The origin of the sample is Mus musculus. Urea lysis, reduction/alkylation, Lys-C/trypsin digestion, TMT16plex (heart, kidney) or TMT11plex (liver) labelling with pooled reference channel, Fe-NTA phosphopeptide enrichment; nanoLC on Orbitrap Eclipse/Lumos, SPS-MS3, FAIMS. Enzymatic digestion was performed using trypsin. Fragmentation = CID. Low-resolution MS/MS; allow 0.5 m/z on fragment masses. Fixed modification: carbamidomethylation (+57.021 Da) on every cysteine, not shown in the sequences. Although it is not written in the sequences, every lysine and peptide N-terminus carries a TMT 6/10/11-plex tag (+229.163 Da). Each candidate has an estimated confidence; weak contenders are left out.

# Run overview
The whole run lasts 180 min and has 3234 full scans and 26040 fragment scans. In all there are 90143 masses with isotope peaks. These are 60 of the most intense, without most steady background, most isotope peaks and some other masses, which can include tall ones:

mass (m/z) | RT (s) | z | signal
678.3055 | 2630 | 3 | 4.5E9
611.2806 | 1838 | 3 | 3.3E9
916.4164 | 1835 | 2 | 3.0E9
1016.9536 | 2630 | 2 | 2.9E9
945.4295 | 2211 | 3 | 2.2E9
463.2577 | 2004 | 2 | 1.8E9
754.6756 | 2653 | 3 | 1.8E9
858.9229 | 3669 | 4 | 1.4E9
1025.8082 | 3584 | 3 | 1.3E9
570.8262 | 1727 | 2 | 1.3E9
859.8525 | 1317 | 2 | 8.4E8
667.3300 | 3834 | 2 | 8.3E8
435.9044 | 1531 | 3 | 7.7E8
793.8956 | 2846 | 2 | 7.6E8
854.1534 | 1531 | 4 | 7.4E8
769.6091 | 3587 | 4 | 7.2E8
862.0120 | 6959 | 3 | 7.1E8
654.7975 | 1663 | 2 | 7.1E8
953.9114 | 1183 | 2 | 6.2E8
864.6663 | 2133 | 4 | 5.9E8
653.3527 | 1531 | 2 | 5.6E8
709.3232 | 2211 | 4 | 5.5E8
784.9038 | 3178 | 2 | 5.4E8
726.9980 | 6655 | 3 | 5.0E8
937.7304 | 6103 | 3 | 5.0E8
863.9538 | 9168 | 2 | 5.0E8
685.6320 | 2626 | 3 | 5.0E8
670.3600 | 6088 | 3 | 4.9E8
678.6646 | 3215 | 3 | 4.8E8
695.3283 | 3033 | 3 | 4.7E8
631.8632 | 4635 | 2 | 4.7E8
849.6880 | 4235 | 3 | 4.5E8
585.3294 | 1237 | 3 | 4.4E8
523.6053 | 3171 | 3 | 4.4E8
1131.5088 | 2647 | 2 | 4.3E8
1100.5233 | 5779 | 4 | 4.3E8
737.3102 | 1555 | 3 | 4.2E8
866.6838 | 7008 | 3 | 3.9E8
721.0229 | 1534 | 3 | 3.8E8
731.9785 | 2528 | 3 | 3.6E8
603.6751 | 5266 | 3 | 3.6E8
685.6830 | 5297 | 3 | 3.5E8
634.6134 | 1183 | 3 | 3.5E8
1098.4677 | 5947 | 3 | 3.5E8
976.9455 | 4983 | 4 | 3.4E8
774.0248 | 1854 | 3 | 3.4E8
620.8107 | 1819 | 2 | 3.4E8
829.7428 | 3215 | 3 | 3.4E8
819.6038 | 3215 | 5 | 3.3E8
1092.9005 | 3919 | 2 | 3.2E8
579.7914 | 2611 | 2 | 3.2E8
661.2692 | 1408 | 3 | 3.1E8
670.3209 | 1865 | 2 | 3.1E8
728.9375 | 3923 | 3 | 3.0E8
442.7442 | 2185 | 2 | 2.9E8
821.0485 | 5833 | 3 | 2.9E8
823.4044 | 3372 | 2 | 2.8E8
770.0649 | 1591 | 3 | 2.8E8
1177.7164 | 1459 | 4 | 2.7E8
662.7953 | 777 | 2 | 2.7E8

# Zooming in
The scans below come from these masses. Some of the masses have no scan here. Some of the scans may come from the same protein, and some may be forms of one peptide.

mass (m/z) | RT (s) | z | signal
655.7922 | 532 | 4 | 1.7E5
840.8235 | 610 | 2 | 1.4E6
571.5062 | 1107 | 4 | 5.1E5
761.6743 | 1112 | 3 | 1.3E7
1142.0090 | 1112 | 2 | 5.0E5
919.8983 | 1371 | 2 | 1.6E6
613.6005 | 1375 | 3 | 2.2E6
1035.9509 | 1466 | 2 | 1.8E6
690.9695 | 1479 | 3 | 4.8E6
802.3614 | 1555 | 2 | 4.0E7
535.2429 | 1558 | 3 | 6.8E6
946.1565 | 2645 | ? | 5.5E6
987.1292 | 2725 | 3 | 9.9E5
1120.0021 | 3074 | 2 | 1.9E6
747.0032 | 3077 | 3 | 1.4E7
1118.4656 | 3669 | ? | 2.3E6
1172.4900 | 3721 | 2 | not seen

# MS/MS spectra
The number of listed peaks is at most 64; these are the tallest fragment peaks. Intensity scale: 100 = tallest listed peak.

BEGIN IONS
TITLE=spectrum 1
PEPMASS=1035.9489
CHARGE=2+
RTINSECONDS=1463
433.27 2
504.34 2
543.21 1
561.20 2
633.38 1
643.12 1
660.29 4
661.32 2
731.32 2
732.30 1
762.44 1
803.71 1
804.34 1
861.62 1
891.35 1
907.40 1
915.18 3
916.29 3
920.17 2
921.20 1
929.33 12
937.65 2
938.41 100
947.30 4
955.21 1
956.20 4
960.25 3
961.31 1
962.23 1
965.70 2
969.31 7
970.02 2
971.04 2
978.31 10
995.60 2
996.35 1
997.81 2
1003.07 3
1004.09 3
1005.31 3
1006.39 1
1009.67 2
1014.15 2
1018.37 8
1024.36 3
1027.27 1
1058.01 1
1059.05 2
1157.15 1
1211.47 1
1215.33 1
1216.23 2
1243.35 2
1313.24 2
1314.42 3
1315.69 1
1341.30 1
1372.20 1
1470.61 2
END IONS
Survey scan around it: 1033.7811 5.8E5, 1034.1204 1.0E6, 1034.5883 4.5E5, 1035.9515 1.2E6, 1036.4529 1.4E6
Possible peptides: {"ETTVAS(+79.97)DS(+79.97)EEEAGK": "probable"}
Source protein: Protein IWS1 homolog (Iws1, Q8C1D8)
Interpreted peaks: 561.20 = b3, 660.29 = b4, 661.32 = b4 M+1, 731.32 = b5, 732.30 = b5 M+1, 915.18 = b7-H3PO4, 960.25 = y7-H3PO4, 961.31 = y7-H3PO4 M+1, 1211.47 = b9-H3PO4

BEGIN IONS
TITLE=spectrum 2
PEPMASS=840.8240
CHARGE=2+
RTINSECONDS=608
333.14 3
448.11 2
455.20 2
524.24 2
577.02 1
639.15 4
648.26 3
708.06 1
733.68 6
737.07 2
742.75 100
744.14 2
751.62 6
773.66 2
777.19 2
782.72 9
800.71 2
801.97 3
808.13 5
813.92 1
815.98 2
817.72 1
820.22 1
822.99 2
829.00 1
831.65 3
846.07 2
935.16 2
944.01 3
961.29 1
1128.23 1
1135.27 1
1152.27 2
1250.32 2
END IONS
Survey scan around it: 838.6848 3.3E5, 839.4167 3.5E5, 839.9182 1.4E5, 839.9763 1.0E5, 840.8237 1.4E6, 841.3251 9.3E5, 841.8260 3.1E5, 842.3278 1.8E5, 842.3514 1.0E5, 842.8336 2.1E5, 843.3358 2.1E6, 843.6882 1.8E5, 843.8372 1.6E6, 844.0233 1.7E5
Possible peptides: {"GPAS(+79.97)DS(+79.97)EAEDASR": "confident"}
Source protein: Protein IWS1 homolog (Iws1, Q8C1D8)
Interpreted peaks: 333.14 = y3, 448.11 = y4, 524.24 = b4-H3PO4, 639.15 = b5-H3PO4, 648.26 = y6, 737.07 = b5, 777.19 = y7, 831.65 = p-H2O++, 846.07 = y8-H3PO4, 935.16 = b7-H3PO4, 961.29 = y9-H3PO4, 1128.23 = y10-H3PO4, 1135.27 = b9-H3PO4, 1250.32 = b10-H3PO4

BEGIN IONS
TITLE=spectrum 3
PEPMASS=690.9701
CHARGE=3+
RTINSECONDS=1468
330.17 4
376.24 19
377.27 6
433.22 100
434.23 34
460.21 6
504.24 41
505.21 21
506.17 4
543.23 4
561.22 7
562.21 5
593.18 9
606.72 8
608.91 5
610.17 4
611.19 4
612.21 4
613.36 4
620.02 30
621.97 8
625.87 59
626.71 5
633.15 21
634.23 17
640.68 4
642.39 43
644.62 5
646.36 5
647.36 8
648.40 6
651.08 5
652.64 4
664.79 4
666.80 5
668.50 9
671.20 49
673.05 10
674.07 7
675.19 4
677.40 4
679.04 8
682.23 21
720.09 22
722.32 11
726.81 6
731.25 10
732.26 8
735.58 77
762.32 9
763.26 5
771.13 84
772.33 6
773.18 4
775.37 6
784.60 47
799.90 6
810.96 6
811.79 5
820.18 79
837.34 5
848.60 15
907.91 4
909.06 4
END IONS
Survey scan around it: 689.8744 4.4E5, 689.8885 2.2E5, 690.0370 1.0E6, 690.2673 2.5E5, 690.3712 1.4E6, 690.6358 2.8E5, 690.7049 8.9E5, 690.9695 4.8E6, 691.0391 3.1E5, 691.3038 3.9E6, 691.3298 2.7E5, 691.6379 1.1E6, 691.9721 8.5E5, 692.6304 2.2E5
Possible peptides: {"ETTVAS(+79.97)DS(+79.97)EEEAGK": "likely", "ETT(+79.97)VAS(+79.97)DSEEEAGK": "unlikely", "ETT(+79.97)VASDS(+79.97)EEEAGK": "unlikely"}
Localization is not certain.
Source protein: Protein IWS1 homolog (Iws1, Q8C1D8)
Interpreted peaks for the leading candidate: 376.24 = y1, 377.27 = y1 M+1, 433.22 = y2, 434.23 = y2 M+1, 460.21 = b2, 504.24 = y3, 543.23 = b3-H2O, 561.22 = b3, 633.15 = y4, 671.20 = y9++ or b10-H3PO4++, 720.09 = b10++, 731.25 = b5, 762.32 = y5, 763.26 = y5 M+1, 784.60 = b11++, 820.18 = b12++

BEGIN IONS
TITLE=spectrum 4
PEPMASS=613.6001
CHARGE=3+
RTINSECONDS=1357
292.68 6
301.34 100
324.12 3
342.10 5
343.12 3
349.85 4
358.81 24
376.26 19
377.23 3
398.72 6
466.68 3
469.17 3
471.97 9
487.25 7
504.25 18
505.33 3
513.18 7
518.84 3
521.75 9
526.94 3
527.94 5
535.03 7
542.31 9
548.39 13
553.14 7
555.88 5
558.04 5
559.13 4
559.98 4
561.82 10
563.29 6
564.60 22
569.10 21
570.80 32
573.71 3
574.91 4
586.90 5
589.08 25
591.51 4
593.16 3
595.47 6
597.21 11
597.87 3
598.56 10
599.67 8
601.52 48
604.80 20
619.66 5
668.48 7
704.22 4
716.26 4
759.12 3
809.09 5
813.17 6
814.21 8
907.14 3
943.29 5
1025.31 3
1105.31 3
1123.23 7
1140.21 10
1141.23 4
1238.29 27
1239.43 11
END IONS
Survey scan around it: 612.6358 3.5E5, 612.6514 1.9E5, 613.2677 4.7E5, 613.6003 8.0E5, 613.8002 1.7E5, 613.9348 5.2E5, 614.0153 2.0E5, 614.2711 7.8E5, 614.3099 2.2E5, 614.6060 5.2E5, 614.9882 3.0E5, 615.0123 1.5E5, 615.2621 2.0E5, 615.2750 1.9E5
Possible peptides: {"VS(+79.97)DS(+79.97)ESEDPQK": "confident"}
Source protein: Protein IWS1 homolog (Iws1, Q8C1D8)
Interpreted peaks: 301.34 = y3++ or a1, 358.81 = y4++, 376.26 = y1, 377.23 = y1 M+1, 466.68 = y6++, 487.25 = y2-NH3, 504.25 = y2, 505.33 = y2 M+1, 570.80 = b8-H3PO4++, 593.16 = b3-H2O, 601.52 = y3, 716.26 = y4, 907.14 = b5, 1025.31 = b7-H3PO4, 1105.31 = b7-H2O, 1123.23 = b7, 1140.21 = b8-H3PO4, 1141.23 = b8-H3PO4 M+1, 1238.29 = b8, 1239.43 = b8 M+1

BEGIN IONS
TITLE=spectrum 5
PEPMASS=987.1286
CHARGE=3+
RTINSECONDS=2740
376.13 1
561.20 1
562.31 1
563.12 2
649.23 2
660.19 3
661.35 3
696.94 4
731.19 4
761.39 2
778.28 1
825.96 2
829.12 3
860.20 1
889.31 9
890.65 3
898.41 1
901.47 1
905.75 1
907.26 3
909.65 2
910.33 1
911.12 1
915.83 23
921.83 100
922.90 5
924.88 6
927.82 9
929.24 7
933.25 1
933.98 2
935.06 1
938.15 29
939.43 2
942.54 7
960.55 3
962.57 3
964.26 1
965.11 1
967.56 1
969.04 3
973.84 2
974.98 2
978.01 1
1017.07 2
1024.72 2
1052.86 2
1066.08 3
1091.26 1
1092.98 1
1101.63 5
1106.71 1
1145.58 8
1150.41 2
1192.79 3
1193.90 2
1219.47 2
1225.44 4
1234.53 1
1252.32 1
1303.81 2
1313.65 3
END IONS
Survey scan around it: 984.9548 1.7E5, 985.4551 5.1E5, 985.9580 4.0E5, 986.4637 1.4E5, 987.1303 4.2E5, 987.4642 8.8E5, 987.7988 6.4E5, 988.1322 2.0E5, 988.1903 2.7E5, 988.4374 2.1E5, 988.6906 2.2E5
Possible peptides: {"ETTVAS(+79.97)DS(+79.97)EEEAGKEESSVK": "confident"}
Source protein: Protein IWS1 homolog (Iws1, Q8C1D8)
Interpreted peaks: 660.19 = b4, 696.94 = y9++, 731.19 = b5, 825.96 = y11++, 889.31 = y6-H2O, 890.65 = y12++, 907.26 = y6, 924.88 = y13-H3PO4++, 973.84 = y13++, 1066.08 = y15-H3PO4++, 1101.63 = y16-H3PO4++

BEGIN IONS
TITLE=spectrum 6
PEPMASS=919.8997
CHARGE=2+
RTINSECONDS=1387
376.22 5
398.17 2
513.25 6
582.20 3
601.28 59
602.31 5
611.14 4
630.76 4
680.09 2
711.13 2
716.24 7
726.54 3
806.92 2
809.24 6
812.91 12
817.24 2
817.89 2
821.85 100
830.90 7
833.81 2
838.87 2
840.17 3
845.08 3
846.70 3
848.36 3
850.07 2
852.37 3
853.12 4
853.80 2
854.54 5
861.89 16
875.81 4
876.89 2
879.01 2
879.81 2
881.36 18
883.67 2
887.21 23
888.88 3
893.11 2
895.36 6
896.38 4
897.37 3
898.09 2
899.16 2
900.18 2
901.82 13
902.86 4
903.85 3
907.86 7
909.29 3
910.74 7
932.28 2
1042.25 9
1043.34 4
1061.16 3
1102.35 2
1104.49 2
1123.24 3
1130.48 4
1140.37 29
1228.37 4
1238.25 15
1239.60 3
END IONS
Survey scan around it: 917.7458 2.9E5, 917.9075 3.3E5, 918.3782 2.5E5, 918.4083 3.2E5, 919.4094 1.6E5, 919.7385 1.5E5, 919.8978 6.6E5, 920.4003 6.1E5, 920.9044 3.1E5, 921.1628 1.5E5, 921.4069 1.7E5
The same neutral mass as scan 4, in a different charge state and at about the same time. Shared peaks include scan 4's b7, b8, y1, y3 and y4.
Possible peptides: {"VS(+79.97)DS(+79.97)ESEDPQK": "probable"}
Source protein: Protein IWS1 homolog (Iws1, Q8C1D8)
Interpreted peaks: 376.22 = y1, 398.17 = b2-H3PO4, 513.25 = b3-H3PO4, 601.28 = y3, 602.31 = y3 M+1, 611.14 = b3, 680.09 = b4-H3PO4, 716.24 = y4, 809.24 = b5-H3PO4, 1123.24 = b7, 1130.48 = y8-H3PO4, 1140.37 = b8-H3PO4, 1228.37 = y8, 1238.25 = b8

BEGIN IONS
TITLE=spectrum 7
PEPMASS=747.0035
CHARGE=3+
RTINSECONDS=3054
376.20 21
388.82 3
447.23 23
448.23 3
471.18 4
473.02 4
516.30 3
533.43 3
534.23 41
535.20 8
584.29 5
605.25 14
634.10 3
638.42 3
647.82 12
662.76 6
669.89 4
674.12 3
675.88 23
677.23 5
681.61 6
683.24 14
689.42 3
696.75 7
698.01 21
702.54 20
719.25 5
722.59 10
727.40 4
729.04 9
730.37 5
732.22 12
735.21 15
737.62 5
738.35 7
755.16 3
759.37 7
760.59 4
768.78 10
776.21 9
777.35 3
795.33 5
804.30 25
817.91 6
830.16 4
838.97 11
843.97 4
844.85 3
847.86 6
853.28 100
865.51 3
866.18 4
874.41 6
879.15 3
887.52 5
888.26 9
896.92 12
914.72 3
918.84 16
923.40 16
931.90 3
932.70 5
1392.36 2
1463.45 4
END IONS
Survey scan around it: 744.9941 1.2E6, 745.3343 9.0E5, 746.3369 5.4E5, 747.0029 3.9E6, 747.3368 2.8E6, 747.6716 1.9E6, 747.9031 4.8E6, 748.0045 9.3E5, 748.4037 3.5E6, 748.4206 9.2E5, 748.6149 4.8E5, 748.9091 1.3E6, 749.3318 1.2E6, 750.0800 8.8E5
Possible peptides: {"AAVLS(+79.97)DS(+79.97)EDDAGNASAK": "confident"}
Source protein: Protein IWS1 homolog (Iws1, Q8C1D8)
Interpreted peaks: 376.20 = y1, 388.82 = y6++, 447.23 = y2, 448.23 = y2 M+1, 471.18 = b3, 516.30 = y3-H2O, 534.23 = y3, 535.20 = y3 M+1, 584.29 = b4, 605.25 = y4, 638.42 = y11-H3PO4++, 647.82 = b10-H3PO4++, 683.24 = b11-H3PO4++, 696.75 = b10++, 719.25 = y5, 732.22 = b11++, 759.37 = y6-NH3, 768.78 = b13-H3PO4++, 776.21 = y6, 777.35 = y6 M+1, 804.30 = b14-H3PO4++, 817.91 = b13++, 847.86 = b15-H3PO4++, 853.28 = b14++, 888.26 = b15-H2O++ or b15-NH3++, 896.92 = b15++, 923.40 = b16-H2O++, 1392.36 = b10, 1463.45 = b11

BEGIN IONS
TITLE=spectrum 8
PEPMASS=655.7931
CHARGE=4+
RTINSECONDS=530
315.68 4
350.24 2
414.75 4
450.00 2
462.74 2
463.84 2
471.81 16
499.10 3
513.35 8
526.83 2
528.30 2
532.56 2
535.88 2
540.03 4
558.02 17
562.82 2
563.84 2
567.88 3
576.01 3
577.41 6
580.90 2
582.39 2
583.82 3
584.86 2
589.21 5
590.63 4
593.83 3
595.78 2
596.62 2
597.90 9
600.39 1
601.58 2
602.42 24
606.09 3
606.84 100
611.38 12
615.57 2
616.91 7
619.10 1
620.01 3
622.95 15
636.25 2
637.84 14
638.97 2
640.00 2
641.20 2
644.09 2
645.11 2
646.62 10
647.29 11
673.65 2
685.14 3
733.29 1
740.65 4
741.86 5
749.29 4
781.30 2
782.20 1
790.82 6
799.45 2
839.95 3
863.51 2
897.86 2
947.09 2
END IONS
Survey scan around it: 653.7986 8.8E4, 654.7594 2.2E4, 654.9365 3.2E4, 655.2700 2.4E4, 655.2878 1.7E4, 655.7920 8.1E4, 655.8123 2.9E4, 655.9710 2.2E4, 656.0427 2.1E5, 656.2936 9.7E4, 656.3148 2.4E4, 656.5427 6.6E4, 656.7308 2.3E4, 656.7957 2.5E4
Possible peptides: {"REDS(+79.97)EVQNES(+79.97)DGHTDRK": "confident"}
Source protein: Protein IWS1 homolog (Iws1, Q8C1D8)
Interpreted peaks: 350.24 = b4-H3PO4++, 414.75 = b5-H3PO4++, 471.81 = y6++, 563.84 = y8-H3PO4++, 602.42 = a3, 647.29 = y3, 790.82 = b11-H3PO4++, 863.51 = y13-H3PO4++

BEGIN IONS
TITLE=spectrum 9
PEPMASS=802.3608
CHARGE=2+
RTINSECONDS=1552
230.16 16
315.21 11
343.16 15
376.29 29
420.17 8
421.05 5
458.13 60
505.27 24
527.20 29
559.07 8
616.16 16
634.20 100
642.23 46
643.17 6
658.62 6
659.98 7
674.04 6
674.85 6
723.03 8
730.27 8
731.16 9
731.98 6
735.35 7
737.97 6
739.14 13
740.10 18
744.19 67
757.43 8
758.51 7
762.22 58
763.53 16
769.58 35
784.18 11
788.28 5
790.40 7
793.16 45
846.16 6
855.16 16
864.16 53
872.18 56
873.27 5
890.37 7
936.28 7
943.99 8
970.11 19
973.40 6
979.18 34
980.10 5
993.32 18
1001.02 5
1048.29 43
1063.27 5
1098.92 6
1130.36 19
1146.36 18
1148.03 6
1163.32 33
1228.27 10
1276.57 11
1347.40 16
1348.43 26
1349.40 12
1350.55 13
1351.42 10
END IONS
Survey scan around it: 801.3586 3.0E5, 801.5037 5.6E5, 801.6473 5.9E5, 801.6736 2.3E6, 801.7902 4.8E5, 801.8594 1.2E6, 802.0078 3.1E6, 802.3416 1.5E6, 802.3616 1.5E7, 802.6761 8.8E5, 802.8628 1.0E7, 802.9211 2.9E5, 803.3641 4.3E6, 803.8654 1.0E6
Possible peptides: {"IDS(+79.97)DDDEEK": "confident"}
Source protein: Protein IWS1 homolog (Iws1, Q8C1D8)
Interpreted peaks: 315.21 = a1, 343.16 = b1, 376.29 = y1, 458.13 = b2, 505.27 = y2, 527.20 = b3-H3PO4, 616.16 = y3-H2O, 634.20 = y3, 642.23 = b4-H3PO4, 643.17 = b4-H3PO4 M+1, 731.16 = y4-H2O, 740.10 = b4, 793.16 = p-H2O++, 846.16 = y5-H2O, 855.16 = b5, 864.16 = y5, 872.18 = b6-H3PO4, 873.27 = b6-H3PO4 M+1, 970.11 = b6, 979.18 = y6, 980.10 = y6 M+1, 1048.29 = y7-H3PO4, 1130.36 = b8-H3PO4, 1146.36 = y7, 1163.32 = y8-H3PO4, 1228.27 = b8

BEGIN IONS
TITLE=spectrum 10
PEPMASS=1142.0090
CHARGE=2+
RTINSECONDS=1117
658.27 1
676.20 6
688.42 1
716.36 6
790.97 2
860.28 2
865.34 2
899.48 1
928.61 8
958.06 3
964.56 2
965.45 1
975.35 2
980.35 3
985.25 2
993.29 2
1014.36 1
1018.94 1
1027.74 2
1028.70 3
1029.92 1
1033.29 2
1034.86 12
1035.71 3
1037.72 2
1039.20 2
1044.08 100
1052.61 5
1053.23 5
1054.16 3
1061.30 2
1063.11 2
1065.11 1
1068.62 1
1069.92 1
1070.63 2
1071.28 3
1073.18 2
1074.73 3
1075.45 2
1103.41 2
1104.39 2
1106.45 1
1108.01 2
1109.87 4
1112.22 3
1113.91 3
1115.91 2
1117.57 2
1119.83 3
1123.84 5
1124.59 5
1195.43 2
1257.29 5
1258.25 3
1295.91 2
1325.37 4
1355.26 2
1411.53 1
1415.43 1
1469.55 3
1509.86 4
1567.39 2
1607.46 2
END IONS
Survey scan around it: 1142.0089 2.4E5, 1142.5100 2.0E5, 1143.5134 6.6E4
Possible peptides: {"EKPDS(+79.97)DDS(+79.97)DGENK": "confident"}
Source protein: Protein IWS1 homolog (Iws1, Q8C1D8)
Interpreted peaks: 676.20 = y4, 716.36 = b2, 860.28 = y6-H3PO4, 928.61 = b4, 958.06 = y6, 975.35 = y7-H3PO4, 1257.29 = y9-H3PO4, 1258.25 = y9-H3PO4 M+1, 1325.37 = b7, 1355.26 = y9, 1469.55 = y11-H3PO4

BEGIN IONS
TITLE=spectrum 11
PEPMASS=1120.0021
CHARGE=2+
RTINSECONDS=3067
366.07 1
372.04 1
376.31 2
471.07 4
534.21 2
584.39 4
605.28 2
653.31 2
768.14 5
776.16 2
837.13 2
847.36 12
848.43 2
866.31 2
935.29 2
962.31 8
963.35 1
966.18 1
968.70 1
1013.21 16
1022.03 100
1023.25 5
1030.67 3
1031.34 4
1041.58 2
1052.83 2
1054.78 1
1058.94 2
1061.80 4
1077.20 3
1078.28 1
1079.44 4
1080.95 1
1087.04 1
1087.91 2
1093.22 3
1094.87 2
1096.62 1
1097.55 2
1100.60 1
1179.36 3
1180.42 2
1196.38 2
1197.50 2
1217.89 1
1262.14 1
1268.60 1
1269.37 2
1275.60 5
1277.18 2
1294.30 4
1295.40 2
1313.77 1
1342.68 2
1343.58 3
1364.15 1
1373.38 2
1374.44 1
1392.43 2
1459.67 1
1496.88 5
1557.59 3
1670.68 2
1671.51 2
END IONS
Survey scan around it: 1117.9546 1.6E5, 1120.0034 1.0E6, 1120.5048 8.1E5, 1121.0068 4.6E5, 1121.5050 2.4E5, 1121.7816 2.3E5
Same neutral mass as scan 7, at another charge and at about the same time. Shared peaks include scan 7's b3, b4, y3, y4 and y6.
Possible peptides: {"AAVLS(+79.97)DS(+79.97)EDDAGNASAK": "confident"}
Source protein: Protein IWS1 homolog (Iws1, Q8C1D8)
Interpreted peaks: 471.07 = b3, 534.21 = y3, 584.39 = b4, 605.28 = y4, 653.31 = b5-H3PO4, 768.14 = b6-H3PO4, 776.16 = y6, 847.36 = y7, 848.43 = y7 M+1, 866.31 = b6, 935.29 = b7-H3PO4, 962.31 = y8, 963.35 = y8 M+1, 1077.20 = y9, 1078.28 = y9 M+1, 1179.36 = b9-H3PO4, 1180.42 = b9-H3PO4 M+1, 1275.60 = y11-H3PO4, 1277.18 = b9, 1294.30 = b10-H3PO4, 1295.40 = b10-H3PO4 M+1, 1373.38 = y11, 1557.59 = y13-H3PO4

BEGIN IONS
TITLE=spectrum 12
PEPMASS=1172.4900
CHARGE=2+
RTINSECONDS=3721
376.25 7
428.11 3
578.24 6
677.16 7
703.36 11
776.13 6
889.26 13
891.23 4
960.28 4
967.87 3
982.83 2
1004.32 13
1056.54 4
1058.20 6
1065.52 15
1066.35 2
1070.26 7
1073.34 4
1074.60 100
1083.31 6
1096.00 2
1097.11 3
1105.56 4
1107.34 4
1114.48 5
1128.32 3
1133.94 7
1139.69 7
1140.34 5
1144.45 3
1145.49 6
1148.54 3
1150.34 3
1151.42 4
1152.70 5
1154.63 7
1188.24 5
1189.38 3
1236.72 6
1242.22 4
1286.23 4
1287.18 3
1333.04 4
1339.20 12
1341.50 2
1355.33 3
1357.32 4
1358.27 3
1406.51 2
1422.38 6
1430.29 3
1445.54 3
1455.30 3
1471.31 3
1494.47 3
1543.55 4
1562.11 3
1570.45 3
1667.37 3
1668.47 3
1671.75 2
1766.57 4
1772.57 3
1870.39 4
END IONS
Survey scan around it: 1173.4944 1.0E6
Possible peptides: {"VVCDADDS(+79.97)DS(+79.97)DVVSDK": "confident"}
Source protein: Protein IWS1 homolog (Iws1, Q8C1D8)
Interpreted peaks: 376.25 = y1, 428.11 = b2, 578.24 = y3, 677.16 = y4, 703.36 = b4, 776.13 = y5, 889.26 = b6, 891.23 = y6, 960.28 = y7-H3PO4, 1004.32 = b7, 1058.20 = y7, 1073.34 = b8-H3PO4, 1188.24 = b9-H3PO4, 1189.38 = b9-H3PO4 M+1, 1286.23 = b9, 1287.18 = b9 M+1, 1355.33 = b10-H3PO4, 1357.32 = y10-H3PO4, 1358.27 = y10-H3PO4 M+1, 1455.30 = y10, 1543.55 = y12-H3PO4, 1570.45 = y11, 1667.37 = b12, 1766.57 = b13, 1870.39 = b15-H3PO4

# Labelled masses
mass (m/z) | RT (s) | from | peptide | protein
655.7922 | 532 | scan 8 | REDS(+79.97)EVQNES(+79.97)DGHTDRK | Iws1
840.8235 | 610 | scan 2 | GPAS(+79.97)DS(+79.97)EAEDASR | Iws1
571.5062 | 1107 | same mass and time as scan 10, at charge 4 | EKPDS(+79.97)DDS(+79.97)DGENK | Iws1
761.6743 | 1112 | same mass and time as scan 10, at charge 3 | EKPDS(+79.97)DDS(+79.97)DGENK | Iws1
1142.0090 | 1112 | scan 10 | EKPDS(+79.97)DDS(+79.97)DGENK | Iws1
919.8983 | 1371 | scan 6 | VS(+79.97)DS(+79.97)ESEDPQK | Iws1
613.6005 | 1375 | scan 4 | VS(+79.97)DS(+79.97)ESEDPQK | Iws1
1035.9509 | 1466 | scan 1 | ETTVAS(+79.97)DS(+79.97)EEEAGK | Iws1
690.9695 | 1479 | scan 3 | ETTVAS(+79.97)DS(+79.97)EEEAGK (site uncertain) | Iws1
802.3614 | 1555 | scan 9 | IDS(+79.97)DDDEEK | Iws1
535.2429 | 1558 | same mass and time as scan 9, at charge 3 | IDS(+79.97)DDDEEK | Iws1
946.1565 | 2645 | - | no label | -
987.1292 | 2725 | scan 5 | ETTVAS(+79.97)DS(+79.97)EEEAGKEESSVK | Iws1
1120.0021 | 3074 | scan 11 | AAVLS(+79.97)DS(+79.97)EDDAGNASAK | Iws1
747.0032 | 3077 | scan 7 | AAVLS(+79.97)DS(+79.97)EDDAGNASAK | Iws1
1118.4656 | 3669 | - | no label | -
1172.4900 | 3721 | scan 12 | VVCDADDS(+79.97)DS(+79.97)DVVSDK | Iws1

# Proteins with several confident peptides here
- Scans 1, 2, 3, 4, 5, 6, 7, 8, 9, 10, 11 and 12: 9 peptides of Protein IWS1 homolog (Iws1, Q8C1D8). These scans cover residues 247-270, 273-302, 319-327, 339-355, 359-374 and 379-398 of its 766 residues.